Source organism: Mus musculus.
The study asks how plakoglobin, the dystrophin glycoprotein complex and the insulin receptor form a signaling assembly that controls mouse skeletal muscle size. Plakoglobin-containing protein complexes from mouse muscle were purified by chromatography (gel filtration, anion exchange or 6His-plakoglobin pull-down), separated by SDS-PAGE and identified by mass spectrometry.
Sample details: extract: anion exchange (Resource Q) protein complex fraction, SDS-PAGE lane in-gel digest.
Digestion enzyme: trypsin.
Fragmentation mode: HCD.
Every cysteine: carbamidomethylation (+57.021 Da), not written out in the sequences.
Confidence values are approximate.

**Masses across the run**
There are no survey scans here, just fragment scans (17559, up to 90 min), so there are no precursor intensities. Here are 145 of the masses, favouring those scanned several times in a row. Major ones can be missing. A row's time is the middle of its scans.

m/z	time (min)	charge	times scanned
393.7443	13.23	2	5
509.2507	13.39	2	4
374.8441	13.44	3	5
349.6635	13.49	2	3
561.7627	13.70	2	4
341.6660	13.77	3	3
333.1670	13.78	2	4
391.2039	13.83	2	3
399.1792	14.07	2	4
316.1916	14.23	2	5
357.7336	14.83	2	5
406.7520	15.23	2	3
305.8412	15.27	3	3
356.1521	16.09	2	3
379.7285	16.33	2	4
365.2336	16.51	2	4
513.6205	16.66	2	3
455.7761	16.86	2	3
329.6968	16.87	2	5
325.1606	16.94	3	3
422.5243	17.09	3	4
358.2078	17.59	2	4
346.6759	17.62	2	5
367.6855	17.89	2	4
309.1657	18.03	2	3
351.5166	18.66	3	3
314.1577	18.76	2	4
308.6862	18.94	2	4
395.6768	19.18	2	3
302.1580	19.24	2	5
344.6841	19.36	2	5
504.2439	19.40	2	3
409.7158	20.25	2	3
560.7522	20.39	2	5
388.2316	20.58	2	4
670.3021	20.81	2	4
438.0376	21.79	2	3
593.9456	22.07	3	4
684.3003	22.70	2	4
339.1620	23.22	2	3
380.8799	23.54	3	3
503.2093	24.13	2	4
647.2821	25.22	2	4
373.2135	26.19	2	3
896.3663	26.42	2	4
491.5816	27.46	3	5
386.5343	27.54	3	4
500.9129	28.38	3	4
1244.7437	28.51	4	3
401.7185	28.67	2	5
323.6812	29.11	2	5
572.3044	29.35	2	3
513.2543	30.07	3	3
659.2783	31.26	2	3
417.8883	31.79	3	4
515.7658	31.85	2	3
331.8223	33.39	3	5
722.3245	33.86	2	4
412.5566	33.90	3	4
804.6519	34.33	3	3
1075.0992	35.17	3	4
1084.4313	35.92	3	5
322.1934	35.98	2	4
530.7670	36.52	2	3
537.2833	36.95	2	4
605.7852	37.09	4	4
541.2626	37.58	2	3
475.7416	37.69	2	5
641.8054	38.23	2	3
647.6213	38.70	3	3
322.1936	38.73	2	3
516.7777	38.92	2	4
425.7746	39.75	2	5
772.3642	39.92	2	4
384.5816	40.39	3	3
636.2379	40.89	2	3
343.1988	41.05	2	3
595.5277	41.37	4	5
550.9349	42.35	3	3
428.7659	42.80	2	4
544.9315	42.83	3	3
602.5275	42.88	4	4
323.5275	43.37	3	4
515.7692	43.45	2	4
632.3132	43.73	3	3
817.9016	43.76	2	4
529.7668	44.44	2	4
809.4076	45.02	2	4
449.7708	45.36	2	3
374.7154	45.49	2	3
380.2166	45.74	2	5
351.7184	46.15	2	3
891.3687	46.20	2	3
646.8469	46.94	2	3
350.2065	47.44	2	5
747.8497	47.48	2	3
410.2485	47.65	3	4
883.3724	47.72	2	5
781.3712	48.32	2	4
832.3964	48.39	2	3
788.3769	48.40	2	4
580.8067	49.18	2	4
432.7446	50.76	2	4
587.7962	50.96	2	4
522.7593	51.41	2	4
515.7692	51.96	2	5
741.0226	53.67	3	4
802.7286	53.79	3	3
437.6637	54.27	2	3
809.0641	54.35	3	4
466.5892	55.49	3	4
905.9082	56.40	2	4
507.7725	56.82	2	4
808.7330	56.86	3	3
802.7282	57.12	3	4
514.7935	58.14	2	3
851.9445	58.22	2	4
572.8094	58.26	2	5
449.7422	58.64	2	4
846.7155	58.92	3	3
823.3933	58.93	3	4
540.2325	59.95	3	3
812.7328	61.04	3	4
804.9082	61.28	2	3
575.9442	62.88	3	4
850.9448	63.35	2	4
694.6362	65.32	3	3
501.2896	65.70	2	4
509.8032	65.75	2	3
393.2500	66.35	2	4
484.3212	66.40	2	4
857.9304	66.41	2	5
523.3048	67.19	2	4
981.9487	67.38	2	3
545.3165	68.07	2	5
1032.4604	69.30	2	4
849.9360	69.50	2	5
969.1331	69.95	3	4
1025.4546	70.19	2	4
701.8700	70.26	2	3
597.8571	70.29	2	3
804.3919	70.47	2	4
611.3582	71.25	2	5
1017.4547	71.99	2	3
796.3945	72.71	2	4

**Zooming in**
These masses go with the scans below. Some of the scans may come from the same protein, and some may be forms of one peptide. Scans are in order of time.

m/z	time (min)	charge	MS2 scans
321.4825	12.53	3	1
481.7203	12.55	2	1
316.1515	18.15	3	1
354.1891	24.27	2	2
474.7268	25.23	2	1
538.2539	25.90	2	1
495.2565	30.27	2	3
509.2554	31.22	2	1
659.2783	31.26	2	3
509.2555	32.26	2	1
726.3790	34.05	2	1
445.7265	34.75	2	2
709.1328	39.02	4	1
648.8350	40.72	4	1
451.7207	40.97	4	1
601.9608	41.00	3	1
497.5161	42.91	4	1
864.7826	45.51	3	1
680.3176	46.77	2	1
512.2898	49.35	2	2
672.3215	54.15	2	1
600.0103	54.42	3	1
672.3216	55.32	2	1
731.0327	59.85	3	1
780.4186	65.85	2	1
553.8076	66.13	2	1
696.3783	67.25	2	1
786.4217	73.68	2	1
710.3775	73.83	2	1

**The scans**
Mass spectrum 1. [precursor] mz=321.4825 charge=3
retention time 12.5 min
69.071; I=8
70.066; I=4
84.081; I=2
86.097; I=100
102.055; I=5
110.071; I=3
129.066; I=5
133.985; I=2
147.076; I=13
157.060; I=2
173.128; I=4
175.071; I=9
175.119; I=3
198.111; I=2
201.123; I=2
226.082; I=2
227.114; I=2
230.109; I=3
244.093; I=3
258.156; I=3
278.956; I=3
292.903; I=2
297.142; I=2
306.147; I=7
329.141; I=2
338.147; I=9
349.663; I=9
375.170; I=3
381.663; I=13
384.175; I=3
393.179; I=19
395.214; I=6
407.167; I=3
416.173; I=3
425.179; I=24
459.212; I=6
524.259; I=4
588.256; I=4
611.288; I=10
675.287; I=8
Putative peptide: ISSSEHM(+15.99)R
Confidence in the match: secure, 99%
Runners-up: none in contention
From: Myomesin 2 (Myom2, Q14BI5)
What each peak is:
  175.119 y1
  459.212 y3
  230.109 y3²⁺
  588.256 y4
  675.287 y5
  338.147 y5²⁺
  381.663 y6²⁺
  425.179 y7²⁺
  201.123 b2
  258.156 y2-CH4SO
  395.214 y3-CH4SO
  198.111 y3-CH4SO²⁺
  524.259 y4-CH4SO
  611.288 y5-CH4SO
  306.147 y5-CH4SO²⁺
  329.141 y5-H2O²⁺
  349.663 y6-CH4SO²⁺
  393.179 y7-CH4SO²⁺
  416.173 y7-H2O²⁺
  173.128 a2
  147.076 int. SS-CO
  157.060 int. SS-H2O
  175.071 int. SS
  86.097 imm(L/I)
  102.055 imm(E)
  110.071 imm(H)

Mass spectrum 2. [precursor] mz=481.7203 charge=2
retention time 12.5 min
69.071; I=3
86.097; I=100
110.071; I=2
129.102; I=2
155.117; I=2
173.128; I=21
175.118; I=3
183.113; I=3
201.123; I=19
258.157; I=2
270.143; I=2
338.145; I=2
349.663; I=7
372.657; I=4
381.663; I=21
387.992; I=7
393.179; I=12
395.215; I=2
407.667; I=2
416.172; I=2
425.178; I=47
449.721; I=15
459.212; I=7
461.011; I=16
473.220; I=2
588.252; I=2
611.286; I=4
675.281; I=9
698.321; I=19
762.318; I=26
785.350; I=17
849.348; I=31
The same neutral mass as scan 1, at another charge and at about the same time. The peaks in common include scan 1's b2, y1, y3, y4, y5, y5²⁺, y6²⁺ and y7²⁺.
Putative peptide: ISSSEHM(+15.99)R
Confidence in the match: secure, 99%
Runners-up: none in contention
From: Myomesin 2 (Myom2, Q14BI5)
What each peak is:
  175.118 y1
  459.212 y3
  588.252 y4
  675.281 y5
  338.145 y5²⁺
  762.318 y6
  381.663 y6²⁺
  849.348 y7
  425.178 y7²⁺
  201.123 b2
  258.157 y2-CH4SO
  395.215 y3-CH4SO
  611.286 y5-CH4SO
  698.321 y6-CH4SO
  349.663 y6-CH4SO²⁺
  372.657 y6-H2O²⁺
  785.350 y7-CH4SO
  393.179 y7-CH4SO²⁺
  416.172 y7-H2O²⁺
  183.113 b2-H2O
  270.143 b3-H2O
  173.128 a2
  449.721 precursor-CH4SO²⁺
  86.097 imm(L/I)
  110.071 imm(H)

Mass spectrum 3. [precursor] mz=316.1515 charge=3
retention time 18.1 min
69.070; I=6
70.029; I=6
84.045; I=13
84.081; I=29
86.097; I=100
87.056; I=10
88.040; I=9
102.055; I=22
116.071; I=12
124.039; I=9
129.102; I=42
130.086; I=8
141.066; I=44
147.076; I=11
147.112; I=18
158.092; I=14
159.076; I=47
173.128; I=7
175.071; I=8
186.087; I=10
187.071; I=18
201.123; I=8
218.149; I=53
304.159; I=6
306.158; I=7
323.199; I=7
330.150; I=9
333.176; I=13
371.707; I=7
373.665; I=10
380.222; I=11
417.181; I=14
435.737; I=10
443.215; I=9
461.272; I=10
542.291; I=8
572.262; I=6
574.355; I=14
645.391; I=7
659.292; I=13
Compared with scan 1, the neutral mass is about 15.99 Da lighter. The peaks in common include that scan's b2. Shifted by that mass, divided by the ion's charge: scan 1's y3 to 443.215, y4 to 572.262, y5 to 659.292, y5²⁺ to 330.150, y6²⁺ to 373.665.
Putative peptide: ISSSEHMR
Confidence in the match: secure, 99%
Runners-up: none in contention
From: Myomesin 2 (Myom2, Q14BI5)
What each peak is:
  306.158 y2
  443.215 y3
  572.262 y4
  659.292 y5
  330.150 y5²⁺
  373.665 y6²⁺
  417.181 y7²⁺
  201.123 b2
  158.092 y1-NH3
  173.128 a2
  84.045 imm(E-H2O)
  86.097 imm(L/I)
  102.055 imm(E)
Another precursor seems to contribute: GENALKDAK [z=3] - y1 147.112, b2 187.071, y2 218.149, y3 333.176, y4 461.272, y5 574.355, y6 645.391

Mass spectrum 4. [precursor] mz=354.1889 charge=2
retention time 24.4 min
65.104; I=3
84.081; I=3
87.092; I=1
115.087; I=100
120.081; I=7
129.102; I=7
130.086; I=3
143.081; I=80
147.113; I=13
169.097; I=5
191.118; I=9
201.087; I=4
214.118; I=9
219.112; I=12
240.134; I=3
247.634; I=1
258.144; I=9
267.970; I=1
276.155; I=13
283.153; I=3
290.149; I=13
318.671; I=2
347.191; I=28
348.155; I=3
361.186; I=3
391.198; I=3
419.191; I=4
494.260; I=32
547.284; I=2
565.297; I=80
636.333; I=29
Putative peptide: AAAFAEK
Confidence in the match: secure, 99%
Runners-up: none in contention
From: Myomesin 2 (Myom2, Q14BI5)
What each peak is:
  147.113 y1
  276.155 y2
  347.191 y3
  494.260 y4
  247.634 y4²⁺
  565.297 y5
  283.153 y5²⁺
  636.333 y6
  318.671 y6²⁺
  143.081 b2
  214.118 b3
  361.186 b4
  129.102 y1-H2O
  130.086 y1-NH3
  258.144 y2-H2O
  547.284 y5-H2O
  115.087 a2
  191.118 int. AF-CO
  201.087 int. AE
  219.112 int. AF
  290.149 int. AAF
  348.155 int. FAE
  419.191 int. AFAE
  84.081 imm(K-NH3)
  120.081 imm(F)

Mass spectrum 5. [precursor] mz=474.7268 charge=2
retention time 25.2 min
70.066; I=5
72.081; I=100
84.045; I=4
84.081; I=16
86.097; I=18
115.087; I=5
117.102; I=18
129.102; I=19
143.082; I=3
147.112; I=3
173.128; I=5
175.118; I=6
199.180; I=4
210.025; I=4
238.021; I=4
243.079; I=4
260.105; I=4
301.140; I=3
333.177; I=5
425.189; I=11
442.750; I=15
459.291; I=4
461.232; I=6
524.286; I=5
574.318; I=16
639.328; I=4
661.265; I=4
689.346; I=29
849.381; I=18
Putative peptide: VCDLQQ(+0.98)GK
Confidence in the match: probable, 90%
Runners-up: none in contention
From: Myomesin 2 (Myom2, Q14BI5)
What each peak is:
  147.112 y1
  333.177 y3
  461.232 y4
  574.318 y5
  689.346 y6
  849.381 y7
  425.189 y7²⁺
  260.105 b2
  129.102 y1-H2O
  72.081 imm(V)
  84.045 imm(Q-NH3)
  84.081 imm(K-NH3)
  86.097 imm(L/I)

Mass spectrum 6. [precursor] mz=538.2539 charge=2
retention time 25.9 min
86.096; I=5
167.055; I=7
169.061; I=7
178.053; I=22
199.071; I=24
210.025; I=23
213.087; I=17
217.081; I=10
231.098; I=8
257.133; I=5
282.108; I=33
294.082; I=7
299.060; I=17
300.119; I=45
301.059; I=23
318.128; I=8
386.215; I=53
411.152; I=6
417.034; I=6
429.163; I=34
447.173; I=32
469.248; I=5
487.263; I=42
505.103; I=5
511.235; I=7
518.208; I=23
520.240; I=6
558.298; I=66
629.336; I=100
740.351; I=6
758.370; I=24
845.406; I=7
Putative peptide: (+27.99)-TTSEAATPNR
Confidence in the match: probable, 90%
Runners-up: none in contention
From: Myomesin 2 (Myom2, Q14BI5)
What each peak is:
  386.215 y3
  487.263 y4
  558.298 y5
  629.336 y6
  758.370 y7
  845.406 y8
  231.098 b2
  318.128 b3
  447.173 b4
  518.208 b5
  469.248 y4-H2O
  213.087 b2-H2O
  300.119 b3-H2O
  429.163 b4-H2O
  199.071 int. SE-H2O
  217.081 int. SE

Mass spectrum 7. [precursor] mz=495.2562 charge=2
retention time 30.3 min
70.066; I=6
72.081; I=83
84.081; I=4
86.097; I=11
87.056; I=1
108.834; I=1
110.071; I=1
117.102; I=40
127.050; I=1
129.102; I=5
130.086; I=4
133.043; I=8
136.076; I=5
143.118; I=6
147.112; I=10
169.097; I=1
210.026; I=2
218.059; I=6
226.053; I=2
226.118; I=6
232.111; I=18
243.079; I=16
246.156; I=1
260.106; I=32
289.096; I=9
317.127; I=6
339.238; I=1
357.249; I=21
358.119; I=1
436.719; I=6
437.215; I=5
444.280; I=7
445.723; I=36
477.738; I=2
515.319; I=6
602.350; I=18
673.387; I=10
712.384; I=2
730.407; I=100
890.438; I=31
Putative peptide: VCGASASPLK
Confidence in the match: secure, 99%
Runners-up: none in contention
From: Myomesin 2 (Myom2, Q14BI5)
What each peak is:
  147.112 y1
  357.249 y3
  444.280 y4
  515.319 y5
  602.350 y6
  673.387 y7
  730.407 y8
  890.438 y9
  445.723 y9²⁺
  260.106 b2
  317.127 b3
  129.102 y1-H2O
  130.086 y1-NH3
  339.238 y3-H2O
  436.719 y9-H2O²⁺
  232.111 a2
  218.059 int. CG
  289.096 int. CGA
  70.066 imm(P)
  72.081 imm(V)
  84.081 imm(K-NH3)
  86.097 imm(L/I)
  133.043 imm(C(cam))

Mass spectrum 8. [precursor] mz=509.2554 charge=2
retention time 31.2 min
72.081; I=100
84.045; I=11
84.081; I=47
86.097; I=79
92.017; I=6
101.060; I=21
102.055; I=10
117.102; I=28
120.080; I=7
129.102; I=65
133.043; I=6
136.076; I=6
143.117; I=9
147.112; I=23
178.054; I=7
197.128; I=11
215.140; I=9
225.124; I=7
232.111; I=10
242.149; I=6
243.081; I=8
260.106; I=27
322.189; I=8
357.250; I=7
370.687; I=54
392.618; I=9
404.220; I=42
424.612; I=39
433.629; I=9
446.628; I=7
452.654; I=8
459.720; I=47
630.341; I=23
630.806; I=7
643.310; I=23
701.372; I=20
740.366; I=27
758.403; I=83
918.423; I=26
Putative peptide: VCGAS(+27.99)ASPLK
Confidence in the match: uncertain, 45%
Runners-up: VCGASAS(+27.99)PLK (uncertain, 45%)
From: Myomesin 2 (Myom2, Q14BI5)
What each peak is (top candidate):
  147.112 y1
  357.250 y3
  630.341 y6
  701.372 y7
  758.403 y8
  918.423 y9
  459.720 y9²⁺
  260.106 b2
  129.102 y1-H2O
  232.111 a2
  72.081 imm(V)
  84.081 imm(K-NH3)
  86.097 imm(L/I)
  133.043 imm(C(cam))

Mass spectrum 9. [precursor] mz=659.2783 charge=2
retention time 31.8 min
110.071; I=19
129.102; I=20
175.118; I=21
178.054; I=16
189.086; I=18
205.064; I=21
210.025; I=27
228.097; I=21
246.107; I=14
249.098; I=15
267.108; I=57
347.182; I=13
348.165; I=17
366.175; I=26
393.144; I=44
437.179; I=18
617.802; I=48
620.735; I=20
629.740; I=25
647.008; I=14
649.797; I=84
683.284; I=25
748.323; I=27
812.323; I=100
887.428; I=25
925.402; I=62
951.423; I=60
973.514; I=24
Putative peptide: STGM(+15.99)IEMVM(+31.99)DR
Confidence in the match: uncertain, 50%
Runners-up: STGM(+15.99)IEM(+31.99)VMDR (uncertain, 40%)
From: Myomesin 2 (Myom2, Q14BI5)
What each peak is (top candidate):
  175.118 y1
  683.284 y5
  812.323 y6
  925.402 y7
  189.086 b2
  246.107 b3
  393.144 b4
  228.097 b3-H2O

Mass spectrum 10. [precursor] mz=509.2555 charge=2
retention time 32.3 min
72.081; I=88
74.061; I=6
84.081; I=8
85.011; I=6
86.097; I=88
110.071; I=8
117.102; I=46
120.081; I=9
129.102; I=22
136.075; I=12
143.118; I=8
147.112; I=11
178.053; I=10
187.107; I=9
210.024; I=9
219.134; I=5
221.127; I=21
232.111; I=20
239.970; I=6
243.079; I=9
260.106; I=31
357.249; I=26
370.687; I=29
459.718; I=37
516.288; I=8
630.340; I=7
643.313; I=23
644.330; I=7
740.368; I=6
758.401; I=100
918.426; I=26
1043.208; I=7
Putative peptide: VCGAS(+27.99)ASPLK
Confidence in the match: uncertain, 45%
Runners-up: VCGASAS(+27.99)PLK (uncertain, 45%)
From: Myomesin 2 (Myom2, Q14BI5)
What each peak is (top candidate):
  147.112 y1
  357.249 y3
  630.340 y6
  758.401 y8
  918.426 y9
  459.718 y9²⁺
  260.106 b2
  129.102 y1-H2O
  232.111 a2
  72.081 imm(V)
  84.081 imm(K-NH3)
  86.097 imm(L/I)

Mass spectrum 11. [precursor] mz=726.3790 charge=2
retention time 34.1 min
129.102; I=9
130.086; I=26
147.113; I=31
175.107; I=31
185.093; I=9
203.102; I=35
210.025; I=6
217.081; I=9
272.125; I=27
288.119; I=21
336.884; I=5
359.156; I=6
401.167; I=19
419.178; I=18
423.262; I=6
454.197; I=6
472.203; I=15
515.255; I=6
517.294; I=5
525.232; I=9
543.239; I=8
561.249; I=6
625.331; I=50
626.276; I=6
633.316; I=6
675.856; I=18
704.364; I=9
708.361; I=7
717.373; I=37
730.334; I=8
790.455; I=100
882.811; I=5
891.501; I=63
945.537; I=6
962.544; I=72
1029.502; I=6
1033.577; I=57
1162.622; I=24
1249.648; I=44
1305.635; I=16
Putative peptide: TTSEAATPNRYLK
Confidence in the match: secure, 99%
Runners-up: none in contention
From: Myomesin 2 (Myom2, Q14BI5)
What each peak is:
  147.113 y1
  423.262 y3
  790.455 y6
  891.501 y7
  962.544 y8
  1033.577 y9
  517.294 y9²⁺
  1162.622 y10
  1249.648 y11
  625.331 y11²⁺
  675.856 y12²⁺
  203.102 b2
  419.178 b4
  561.249 b6
  1029.502 b10
  515.255 b10²⁺
  1305.635 b12
  129.102 y1-H2O
  130.086 y1-NH3
  185.093 b2-H2O
  272.125 b3-H2O
  401.167 b4-H2O
  472.203 b5-H2O
  543.239 b6-H2O
  175.107 a2
  717.373 precursor-H2O²⁺
  217.081 int. SE
  288.119 int. SEA
  359.156 int. SEAA

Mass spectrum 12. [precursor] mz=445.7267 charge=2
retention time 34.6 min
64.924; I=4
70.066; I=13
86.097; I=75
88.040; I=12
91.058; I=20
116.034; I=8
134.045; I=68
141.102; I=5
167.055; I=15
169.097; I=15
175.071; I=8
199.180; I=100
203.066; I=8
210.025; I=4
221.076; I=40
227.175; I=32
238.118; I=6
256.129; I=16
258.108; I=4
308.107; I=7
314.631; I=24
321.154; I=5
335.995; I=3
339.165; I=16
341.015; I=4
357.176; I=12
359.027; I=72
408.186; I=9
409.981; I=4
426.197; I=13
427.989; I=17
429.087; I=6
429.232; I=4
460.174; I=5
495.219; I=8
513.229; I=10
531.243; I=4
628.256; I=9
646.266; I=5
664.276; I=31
Putative peptide: LIPASTSSD
Confidence in the match: probable, 95%
Runners-up: none in contention
From: Myomesin 2 (Myom2, Q14BI5)
What each peak is:
  134.045 y1
  221.076 y2
  308.107 y3
  664.276 y7
  227.175 b2
  116.034 y1-H2O
  203.066 y2-H2O
  646.266 y7-H2O
  199.180 a2
  141.102 int. PA-CO
  169.097 int. PA
  175.071 int. SS
  238.118 int. PAS-H2O
  256.129 int. PAS
  357.176 int. PAST
  70.066 imm(P)
  86.097 imm(L/I)
  88.040 imm(D)

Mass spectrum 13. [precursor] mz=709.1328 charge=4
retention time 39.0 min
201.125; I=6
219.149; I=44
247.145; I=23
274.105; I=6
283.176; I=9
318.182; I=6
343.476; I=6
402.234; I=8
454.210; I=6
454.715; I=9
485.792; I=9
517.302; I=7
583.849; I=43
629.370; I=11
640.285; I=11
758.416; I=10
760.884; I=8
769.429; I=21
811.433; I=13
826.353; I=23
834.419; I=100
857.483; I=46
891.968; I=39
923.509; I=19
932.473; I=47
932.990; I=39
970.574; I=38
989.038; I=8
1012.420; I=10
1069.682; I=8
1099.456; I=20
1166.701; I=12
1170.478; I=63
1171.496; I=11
Putative peptide: IRAVNASGPGKPSDTSEPVLVEARPGTK
Confidence in the match: probable, 90%
Runners-up: none in contention
From: Myomesin 2 (Myom2, Q14BI5)
What each peak is:
  402.234 y4
  629.370 y6
  758.416 y7
  857.483 y8
  970.574 y9
  485.792 y9²⁺
  1166.701 y11
  583.849 y11²⁺
  891.968 y17²⁺
  769.429 b8
  923.509 b10
  834.419 b17²⁺
  932.473 b19²⁺
  989.038 b20²⁺
  811.433 b24³⁺
  517.302 b11-H2O²⁺
  760.884 b16-H2O²⁺
  283.176 int. PGK

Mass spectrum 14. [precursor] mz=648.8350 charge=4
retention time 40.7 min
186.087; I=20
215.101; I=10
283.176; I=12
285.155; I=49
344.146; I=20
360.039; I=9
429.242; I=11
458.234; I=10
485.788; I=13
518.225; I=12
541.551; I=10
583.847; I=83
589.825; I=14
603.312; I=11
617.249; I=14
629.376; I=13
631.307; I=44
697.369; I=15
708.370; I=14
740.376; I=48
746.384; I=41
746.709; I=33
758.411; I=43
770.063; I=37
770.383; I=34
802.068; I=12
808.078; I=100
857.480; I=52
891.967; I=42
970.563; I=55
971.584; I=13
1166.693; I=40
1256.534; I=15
Putative peptide: AVNAS(+27.99)GPGKPSDTSEPVLVEARPGTK
Confidence in the match: outside chance, 25%
Runners-up: AVNASGPGK(+27.99)PSDTSEPVLVEARPGTK (outside chance, 5%); anything else (favoured, 70%)
From: Myomesin 2 (Myom2, Q14BI5), if the peptide is right
What each peak is (top candidate):
  629.376 y6
  758.411 y7
  857.480 y8
  429.242 y8²⁺
  970.563 y9
  485.788 y9²⁺
  1166.693 y11
  583.847 y11²⁺
  891.967 y17²⁺
  746.384 y22³⁺
  770.063 y23³⁺
  808.078 y24³⁺
  285.155 b3
  186.087 int. NA
  283.176 int. PGK

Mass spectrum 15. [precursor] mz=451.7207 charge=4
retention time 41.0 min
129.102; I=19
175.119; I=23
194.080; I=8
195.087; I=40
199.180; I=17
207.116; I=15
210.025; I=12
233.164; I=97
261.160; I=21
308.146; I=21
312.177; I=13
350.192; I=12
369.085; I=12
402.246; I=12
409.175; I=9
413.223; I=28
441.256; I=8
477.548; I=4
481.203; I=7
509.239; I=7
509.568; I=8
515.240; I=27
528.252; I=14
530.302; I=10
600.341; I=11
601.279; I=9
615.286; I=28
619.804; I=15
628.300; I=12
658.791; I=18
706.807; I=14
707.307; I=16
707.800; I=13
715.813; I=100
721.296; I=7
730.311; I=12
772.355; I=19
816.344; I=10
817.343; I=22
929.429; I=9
Putative peptide: FIINDREVSDSDTHR
Confidence in the match: secure, 99%
Runners-up: none in contention
From: Myomesin 2 (Myom2, Q14BI5)
What each peak is:
  175.119 y1
  312.177 y2
  413.223 y3
  207.116 y3²⁺
  528.252 y4
  615.286 y5
  308.146 y5²⁺
  730.311 y6
  817.343 y7
  409.175 y7²⁺
  601.279 y10²⁺
  658.791 y11²⁺
  715.813 y12²⁺
  477.548 y12³⁺
  772.355 y13²⁺
  515.240 y13³⁺
  261.160 b2
  706.807 y12-H2O²⁺
  707.307 y12-NH3²⁺
  233.164 a2

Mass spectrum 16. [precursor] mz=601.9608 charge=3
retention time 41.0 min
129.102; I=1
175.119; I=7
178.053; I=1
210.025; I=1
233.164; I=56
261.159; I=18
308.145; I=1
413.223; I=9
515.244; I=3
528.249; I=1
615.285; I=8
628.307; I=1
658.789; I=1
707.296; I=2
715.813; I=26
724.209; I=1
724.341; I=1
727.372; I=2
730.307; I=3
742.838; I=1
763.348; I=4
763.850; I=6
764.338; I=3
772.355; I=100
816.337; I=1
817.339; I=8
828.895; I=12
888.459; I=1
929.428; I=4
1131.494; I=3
Same neutral mass as scan 15, in a different charge state and at about the same time. Recurring here: that scan's y4, y5, y5²⁺, y6, y7, y11²⁺, y12²⁺ and y13²⁺.
Putative peptide: FIINDREVSDSDTHR
Confidence in the match: secure, 99%
Runners-up: none in contention
From: Myomesin 2 (Myom2, Q14BI5)
What each peak is:
  175.119 y1
  413.223 y3
  528.249 y4
  615.285 y5
  308.145 y5²⁺
  730.307 y6
  817.339 y7
  658.789 y11²⁺
  715.813 y12²⁺
  772.355 y13²⁺
  828.895 y14²⁺
  261.159 b2
  888.459 b7
  707.296 y12-NH3²⁺
  763.348 y13-H2O²⁺
  233.164 a2
  763.850 y13-H2O²⁺+i

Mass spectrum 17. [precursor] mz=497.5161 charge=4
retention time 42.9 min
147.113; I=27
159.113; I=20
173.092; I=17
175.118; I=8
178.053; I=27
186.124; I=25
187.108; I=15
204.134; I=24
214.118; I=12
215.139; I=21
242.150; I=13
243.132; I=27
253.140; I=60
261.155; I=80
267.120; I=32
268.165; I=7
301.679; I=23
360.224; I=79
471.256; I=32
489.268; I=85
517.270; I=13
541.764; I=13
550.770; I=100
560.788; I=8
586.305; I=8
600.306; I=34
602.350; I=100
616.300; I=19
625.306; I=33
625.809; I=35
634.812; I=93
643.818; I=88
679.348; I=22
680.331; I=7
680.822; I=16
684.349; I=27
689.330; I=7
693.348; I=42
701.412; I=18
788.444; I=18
Putative peptide: ATLKDDRGQDVSVLEVGGK
Confidence in the match: secure, 99%
Runners-up: none in contention
From: Myomesin 2 (Myom2, Q14BI5)
What each peak is:
  147.113 y1
  204.134 y2
  261.155 y3
  360.224 y4
  489.268 y5
  602.350 y6
  301.679 y6²⁺
  701.412 y7
  788.444 y8
  173.092 b2
  550.770 b10²⁺
  600.306 b11²⁺
  643.818 b12²⁺
  693.348 b13²⁺
  186.124 y2-H2O
  187.108 y2-NH3
  471.256 y5-H2O
  268.165 b3-H2O
  541.764 b10-H2O²⁺
  634.812 b12-H2O²⁺
  684.349 b13-H2O²⁺
  214.118 int. VGG
  215.139 int. TL
  243.132 int. LE

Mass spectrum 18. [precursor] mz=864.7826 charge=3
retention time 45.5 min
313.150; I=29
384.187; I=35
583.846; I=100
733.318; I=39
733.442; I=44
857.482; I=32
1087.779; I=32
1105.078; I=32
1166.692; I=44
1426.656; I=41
Putative peptide: (+27.99)-AVNASGPGKPSDTSEPVLVEARPGTK
Confidence in the match: uncertain, 40%
Runners-up: anything else (uncertain, 60%)
From: Myomesin 2 (Myom2, Q14BI5), if the peptide is right
What each peak is:
  857.482 y8
  1166.692 y11
  583.846 y11²⁺
  1105.078 y22²⁺
  313.150 b3
  384.187 b4
  1426.656 b15

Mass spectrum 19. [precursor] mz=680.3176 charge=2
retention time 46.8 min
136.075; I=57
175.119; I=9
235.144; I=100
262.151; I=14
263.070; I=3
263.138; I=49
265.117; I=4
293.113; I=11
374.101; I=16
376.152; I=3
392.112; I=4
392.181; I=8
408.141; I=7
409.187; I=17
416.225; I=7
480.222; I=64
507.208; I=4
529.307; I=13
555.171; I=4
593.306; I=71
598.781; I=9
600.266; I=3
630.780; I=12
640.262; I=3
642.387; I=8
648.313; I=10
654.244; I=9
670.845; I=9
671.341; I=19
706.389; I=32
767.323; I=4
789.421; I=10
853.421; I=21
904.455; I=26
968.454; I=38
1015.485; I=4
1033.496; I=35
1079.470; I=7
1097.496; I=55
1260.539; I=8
Putative peptide: VYEDM(+15.99)ILAM(+15.99)SR
Confidence in the match: secure, 99%
Runners-up: none in contention
From: Myomesin 2 (Myom2, Q14BI5)
What each peak is:
  175.119 y1
  262.151 y2
  409.187 y3
  480.222 y4
  593.306 y5
  706.389 y6
  853.421 y7
  968.454 y8
  1097.496 y9
  630.780 y10²⁺
  263.138 b2
  392.181 b3
  507.208 b4
  654.244 b5
  767.323 b6
  416.225 y4-CH4SO
  529.307 y5-CH4SO
  789.421 y7-CH4SO
  904.455 y8-CH4SO
  1033.496 y9-CH4SO
  1079.470 y9-H2O
  598.781 y10-CH4SO²⁺
  235.144 a2
  648.313 precursor-CH4SO²⁺
  263.070 int. DM(+15.99)
  265.117 int. YE-CO
  293.113 int. YE
  374.101 int. EDM(+15.99)-H2O
  376.152 int. DM(+15.99)I
  392.112 int. EDM(+15.99)
  408.141 int. YED
  555.171 int. YEDM(+15.99)
  136.075 imm(Y)

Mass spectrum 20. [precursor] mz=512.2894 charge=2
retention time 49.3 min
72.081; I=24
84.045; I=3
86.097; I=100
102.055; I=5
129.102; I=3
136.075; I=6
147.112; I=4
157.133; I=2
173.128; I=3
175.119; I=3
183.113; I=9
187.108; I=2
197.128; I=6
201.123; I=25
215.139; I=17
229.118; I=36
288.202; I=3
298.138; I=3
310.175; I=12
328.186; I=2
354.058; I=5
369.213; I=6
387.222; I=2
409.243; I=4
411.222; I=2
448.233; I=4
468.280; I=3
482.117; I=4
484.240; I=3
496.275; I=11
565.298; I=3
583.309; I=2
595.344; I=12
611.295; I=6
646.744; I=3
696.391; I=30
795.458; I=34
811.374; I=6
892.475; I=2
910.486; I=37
Putative peptide: IDVTVSVYK
Confidence in the match: secure, 99%
Runners-up: none in contention
From: Myomesin 2 (Myom2, Q14BI5)
What each peak is:
  147.112 y1
  310.175 y2
  409.243 y3
  496.275 y4
  595.344 y5
  696.391 y6
  795.458 y7
  910.486 y8
  229.118 b2
  328.186 b3
  129.102 y1-H2O
  892.475 y8-H2O
  411.222 b4-H2O
  201.123 a2
  187.108 int. VS
  387.222 int. VTVS
  72.081 imm(V)
  86.097 imm(L/I)
  136.075 imm(Y)

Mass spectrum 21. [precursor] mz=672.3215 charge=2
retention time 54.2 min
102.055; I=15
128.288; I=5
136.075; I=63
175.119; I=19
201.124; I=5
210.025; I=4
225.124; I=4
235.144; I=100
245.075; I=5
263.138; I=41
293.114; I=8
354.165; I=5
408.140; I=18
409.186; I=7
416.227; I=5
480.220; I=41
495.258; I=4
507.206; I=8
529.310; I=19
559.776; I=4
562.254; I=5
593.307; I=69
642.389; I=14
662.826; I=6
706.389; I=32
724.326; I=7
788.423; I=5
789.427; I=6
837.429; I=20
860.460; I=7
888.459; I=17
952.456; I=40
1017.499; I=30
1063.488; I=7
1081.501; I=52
Compared with scan 19, the neutral mass is about 15.99 Da lighter. Recurring here: scan 19's b2, b4, y1, y3, y4, y5 and y6. Shifted by that mass: scan 19's y7 to 837.429, y8 to 952.456, y9 to 1081.501.
Putative peptide: VYEDMILAM(+15.99)SR
Confidence in the match: secure, 99%
Runners-up: none in contention
From: Myomesin 2 (Myom2, Q14BI5)
What each peak is:
  175.119 y1
  409.186 y3
  480.220 y4
  593.307 y5
  706.389 y6
  837.429 y7
  952.456 y8
  1081.501 y9
  263.138 b2
  507.206 b4
  416.227 y4-CH4SO
  529.310 y5-CH4SO
  642.389 y6-CH4SO
  888.459 y8-CH4SO
  1017.499 y9-CH4SO
  1063.488 y9-H2O
  235.144 a2
  245.075 int. ED
  293.114 int. YE
  408.140 int. YED
  102.055 imm(E)
  136.075 imm(Y)

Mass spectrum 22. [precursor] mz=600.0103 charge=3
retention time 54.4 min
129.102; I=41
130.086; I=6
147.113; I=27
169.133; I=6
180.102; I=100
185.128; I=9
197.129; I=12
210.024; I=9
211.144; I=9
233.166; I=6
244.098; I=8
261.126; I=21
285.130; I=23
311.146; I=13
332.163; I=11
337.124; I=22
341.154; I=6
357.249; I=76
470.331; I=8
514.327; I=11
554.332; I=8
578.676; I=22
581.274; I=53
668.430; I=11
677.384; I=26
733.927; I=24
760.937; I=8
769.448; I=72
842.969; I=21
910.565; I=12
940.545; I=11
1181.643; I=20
Putative peptide: LM(+15.99)ALSNEIKNPTIPLK
Confidence in the match: secure, 99%
Runners-up: none in contention
From: Myomesin 2 (Myom2, Q14BI5)
What each peak is:
  147.113 y1
  357.249 y3
  470.331 y4
  668.430 y6
  910.565 y8
  677.384 y12²⁺
  733.927 y13²⁺
  769.448 y14²⁺
  842.969 y15²⁺
  261.126 b2
  332.163 b3
  129.102 y1-H2O
  130.086 y1-NH3
  760.937 y14-NH3²⁺
  197.129 b2-CH4SO
  578.676 precursor-CH4SO³⁺
  185.128 int. AL
  211.144 int. IP

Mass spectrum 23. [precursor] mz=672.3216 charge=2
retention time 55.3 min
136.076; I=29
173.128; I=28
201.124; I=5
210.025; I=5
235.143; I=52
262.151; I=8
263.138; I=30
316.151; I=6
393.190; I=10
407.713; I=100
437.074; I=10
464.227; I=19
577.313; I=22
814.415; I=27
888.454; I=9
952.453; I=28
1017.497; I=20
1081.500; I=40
Same precursor as scan 21. A modification may sit on another residue here, which would move the fragments between the two sites. The peaks in common include scan 21's b2, y8 and y9.
Putative peptide: VYEDM(+15.99)ILAMSR
Confidence in the match: secure, 99%
Runners-up: none in contention
From: Myomesin 2 (Myom2, Q14BI5)
What each peak is:
  262.151 y2
  393.190 y3
  464.227 y4
  577.313 y5
  952.453 y8
  1081.500 y9
  263.138 b2
  888.454 y8-CH4SO
  1017.497 y9-CH4SO
  235.143 a2
  136.076 imm(Y)

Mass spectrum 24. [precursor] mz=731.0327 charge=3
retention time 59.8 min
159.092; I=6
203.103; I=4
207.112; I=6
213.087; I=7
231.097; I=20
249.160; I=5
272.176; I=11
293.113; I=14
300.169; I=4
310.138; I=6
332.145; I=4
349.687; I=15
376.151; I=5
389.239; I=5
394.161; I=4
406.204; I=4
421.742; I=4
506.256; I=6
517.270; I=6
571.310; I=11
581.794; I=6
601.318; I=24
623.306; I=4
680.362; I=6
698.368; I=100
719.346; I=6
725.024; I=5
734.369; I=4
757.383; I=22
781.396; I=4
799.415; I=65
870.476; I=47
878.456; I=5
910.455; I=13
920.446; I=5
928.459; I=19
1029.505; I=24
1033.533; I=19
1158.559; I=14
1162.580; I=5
Putative peptide: WLKDDVLYETETPPDLEK
Confidence in the match: secure, 99%
Runners-up: none in contention
From: Myomesin 2 (Myom2, Q14BI5)
What each peak is:
  389.239 y3
  601.318 y5
  698.368 y6
  349.687 y6²⁺
  799.415 y7
  928.459 y8
  1029.505 y9
  1158.559 y10
  300.169 b2
  757.383 b6
  870.476 b7
  1033.533 b8
  517.270 b8²⁺
  1162.580 b9
  581.794 b9²⁺
  680.362 y6-H2O
  781.396 y7-H2O
  910.455 y8-H2O
  506.256 y9-H2O²⁺
  623.306 b10-H2O²⁺
  272.176 a2
  725.024 precursor-H2O³⁺
  203.103 int. ET-CO
  213.087 int. PD
  231.097 int. ET
  293.113 int. YE
  310.138 int. PPD
  332.145 int. TET
  376.151 int. YET-H2O
  394.161 int. YET
  159.092 imm(W)

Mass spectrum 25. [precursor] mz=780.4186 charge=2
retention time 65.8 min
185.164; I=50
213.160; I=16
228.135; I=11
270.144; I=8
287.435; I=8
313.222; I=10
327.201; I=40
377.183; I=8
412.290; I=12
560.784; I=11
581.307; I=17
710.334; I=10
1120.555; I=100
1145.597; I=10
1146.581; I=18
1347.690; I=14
Putative peptide: VIGGLPDVVTIM(+31.99)EGK
Confidence in the match: uncertain, 40%
Runners-up: anything else (uncertain, 60%)
From: Myomesin 2 (Myom2, Q14BI5), if the peptide is right
What each peak is:
  710.334 y6
  1120.555 y10
  560.784 y10²⁺
  1347.690 y13
  213.160 b2
  327.201 b4
  185.164 a2
  228.135 int. IGG

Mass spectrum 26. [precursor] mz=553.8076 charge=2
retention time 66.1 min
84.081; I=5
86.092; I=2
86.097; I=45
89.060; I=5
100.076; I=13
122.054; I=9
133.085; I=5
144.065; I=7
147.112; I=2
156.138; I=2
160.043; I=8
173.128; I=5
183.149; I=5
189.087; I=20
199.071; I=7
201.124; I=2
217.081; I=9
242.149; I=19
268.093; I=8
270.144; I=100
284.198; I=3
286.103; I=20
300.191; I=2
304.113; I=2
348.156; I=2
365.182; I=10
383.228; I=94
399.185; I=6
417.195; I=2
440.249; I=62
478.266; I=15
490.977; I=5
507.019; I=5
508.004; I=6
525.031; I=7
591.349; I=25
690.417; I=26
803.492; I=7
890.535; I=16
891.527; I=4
Putative peptide: DTSLVILW(+31.99)K
Confidence in the match: probable, 90%
Runners-up: none in contention
From: Myomesin 2 (Myom2, Q14BI5)
What each peak is:
  147.112 y1
  365.182 y2
  478.266 y3
  591.349 y4
  690.417 y5
  803.492 y6
  890.535 y7
  217.081 b2
  304.113 b3
  417.195 b4
  348.156 y2-NH3
  199.071 b2-H2O
  286.103 b3-H2O
  399.185 b4-H2O
  189.087 a2
  300.191 int. SLV
  84.081 imm(K-NH3)
  86.097 imm(L/I)

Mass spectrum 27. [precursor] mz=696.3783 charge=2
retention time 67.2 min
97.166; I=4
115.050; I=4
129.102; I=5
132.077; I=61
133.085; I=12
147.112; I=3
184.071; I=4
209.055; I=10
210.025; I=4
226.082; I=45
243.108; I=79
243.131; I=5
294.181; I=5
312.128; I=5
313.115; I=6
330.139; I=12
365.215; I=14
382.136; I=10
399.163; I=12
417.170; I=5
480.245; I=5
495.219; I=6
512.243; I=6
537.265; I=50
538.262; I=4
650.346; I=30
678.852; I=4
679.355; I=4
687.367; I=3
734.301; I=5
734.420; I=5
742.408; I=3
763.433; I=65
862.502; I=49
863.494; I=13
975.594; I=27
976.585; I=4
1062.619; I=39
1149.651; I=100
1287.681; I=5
Putative peptide: NQSSLVLIGDAFK
Confidence in the match: secure, 99%
Runners-up: none in contention
From: Myomesin 2 (Myom2, Q14BI5)
What each peak is:
  147.112 y1
  294.181 y2
  365.215 y3
  480.245 y4
  537.265 y5
  650.346 y6
  763.433 y7
  862.502 y8
  975.594 y9
  1062.619 y10
  1149.651 y11
  243.108 b2
  330.139 b3
  417.170 b4
  742.408 b7
  129.102 y1-H2O
  226.082 b2-NH3
  312.128 b3-H2O
  313.115 b3-NH3
  399.163 b4-H2O
  512.243 b5-H2O
  687.367 precursor-H2O²⁺

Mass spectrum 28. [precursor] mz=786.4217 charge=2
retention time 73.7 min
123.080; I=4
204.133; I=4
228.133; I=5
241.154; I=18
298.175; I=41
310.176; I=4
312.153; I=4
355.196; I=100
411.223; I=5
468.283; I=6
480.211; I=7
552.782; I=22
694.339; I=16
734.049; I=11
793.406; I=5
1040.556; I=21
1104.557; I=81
Putative peptide: (+27.99)-VIGGLPDVVTIM(+15.99)EGK
Confidence in the match: probable, 90%
Runners-up: none in contention
From: Myomesin 2 (Myom2, Q14BI5)
What each peak is:
  204.133 y2
  480.211 y4
  694.339 y6
  793.406 y7
  1104.557 y10
  552.782 y10²⁺
  241.154 b2
  298.175 b3
  355.196 b4
  468.283 b5
  1040.556 y10-CH4SO
  228.133 int. IGG
  312.153 int. PDV
  411.223 int. PDVV

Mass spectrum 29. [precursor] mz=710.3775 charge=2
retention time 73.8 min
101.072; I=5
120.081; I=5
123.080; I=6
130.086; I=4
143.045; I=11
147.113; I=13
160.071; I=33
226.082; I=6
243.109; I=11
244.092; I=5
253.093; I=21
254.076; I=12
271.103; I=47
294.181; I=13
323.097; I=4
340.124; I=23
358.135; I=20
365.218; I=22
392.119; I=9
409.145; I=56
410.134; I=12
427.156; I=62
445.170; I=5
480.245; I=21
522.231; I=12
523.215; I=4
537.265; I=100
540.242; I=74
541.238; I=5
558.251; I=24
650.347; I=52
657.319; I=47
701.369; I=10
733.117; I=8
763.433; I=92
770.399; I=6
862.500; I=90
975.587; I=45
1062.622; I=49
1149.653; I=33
Relative to scan 27, this peptide measures about 28.00 Da heavier. Shared peaks include scan 27's y4, y5, y6, y7, y8, y9, y10 and y11. Moved by the same mass: that scan's b2 to 271.103, b3 to 358.135, b4 to 445.170, b7 to 770.399.
Putative peptide: (+27.99)-NQSSLVLIGDAFK
Confidence in the match: probable, 90%
Runners-up: none in contention
From: Myomesin 2 (Myom2, Q14BI5)
What each peak is:
  147.113 y1
  294.181 y2
  365.218 y3
  480.245 y4
  537.265 y5
  650.347 y6
  763.433 y7
  862.500 y8
  975.587 y9
  1062.622 y10
  1149.653 y11
  143.045 b1
  271.103 b2
  358.135 b3
  445.170 b4
  558.251 b5
  657.319 b6
  770.399 b7
  130.086 y1-NH3
  253.093 b2-H2O
  254.076 b2-NH3
  340.124 b3-H2O
  427.156 b4-H2O
  540.242 b5-H2O
  243.109 a2
  701.369 precursor-H2O²⁺
  244.092 int. GDA
  101.072 imm(Q)
  120.081 imm(F)

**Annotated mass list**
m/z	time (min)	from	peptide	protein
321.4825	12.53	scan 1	ISSSEHM(+15.99)R	Myom2
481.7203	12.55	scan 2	ISSSEHM(+15.99)R	Myom2
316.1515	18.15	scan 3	ISSSEHMR	Myom2
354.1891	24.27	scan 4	AAAFAEK	Myom2
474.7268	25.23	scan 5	VCDLQQ(+0.98)GK	Myom2
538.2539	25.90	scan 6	(+27.99)-TTSEAATPNR	Myom2
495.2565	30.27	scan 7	VCGASASPLK	Myom2
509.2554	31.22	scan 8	VCGAS(+27.99)ASPLK (site uncertain)	Myom2
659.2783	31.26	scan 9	STGM(+15.99)IEMVM(+31.99)DR (site uncertain)	Myom2
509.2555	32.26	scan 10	VCGAS(+27.99)ASPLK (site uncertain)	Myom2
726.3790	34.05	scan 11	TTSEAATPNRYLK	Myom2
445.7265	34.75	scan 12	LIPASTSSD	Myom2
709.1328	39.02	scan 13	IRAVNASGPGKPSDTSEPVLVEARPGTK	Myom2
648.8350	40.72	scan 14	AVNAS(+27.99)GPGKPSDTSEPVLVEARPGTK (only a guess)	Myom2, if the peptide is right
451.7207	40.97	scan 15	FIINDREVSDSDTHR	Myom2
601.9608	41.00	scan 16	FIINDREVSDSDTHR	Myom2
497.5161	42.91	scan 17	ATLKDDRGQDVSVLEVGGK	Myom2
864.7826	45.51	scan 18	(+27.99)-AVNASGPGKPSDTSEPVLVEARPGTK (only a guess)	Myom2, if the peptide is right
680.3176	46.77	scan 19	VYEDM(+15.99)ILAM(+15.99)SR	Myom2
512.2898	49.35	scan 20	IDVTVSVYK	Myom2
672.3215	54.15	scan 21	VYEDMILAM(+15.99)SR	Myom2
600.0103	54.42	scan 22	LM(+15.99)ALSNEIKNPTIPLK	Myom2
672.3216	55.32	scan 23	VYEDM(+15.99)ILAMSR	Myom2
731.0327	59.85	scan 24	WLKDDVLYETETPPDLEK	Myom2
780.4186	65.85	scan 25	VIGGLPDVVTIM(+31.99)EGK (only a guess)	Myom2, if the peptide is right
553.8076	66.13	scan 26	DTSLVILW(+31.99)K	Myom2
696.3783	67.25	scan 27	NQSSLVLIGDAFK	Myom2
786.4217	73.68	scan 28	(+27.99)-VIGGLPDVVTIM(+15.99)EGK	Myom2
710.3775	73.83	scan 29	(+27.99)-NQSSLVLIGDAFK	Myom2

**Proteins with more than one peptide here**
- Scans 1, 2, 3, 4, 5, 6, 7, 8, 9, 10, 11, 12, 13, 15, 16, 17, 19, 20, 21, 22, 23, 24, 26, 27, 28 and 29: 18 peptides of Myomesin 2 (Myom2, Q14BI5). These scans cover residues 826-834, 861-881, 887-914, 1004-1019, 1049-1063, 1069-1079, 1099-1111, 1163-1180, 1200-1239, 1271-1278, 1335-1341, 1346-1360, 1429-1437 and 1455-1463 of its 1463 residues. Scans 14, 18 and 25 may belong here too.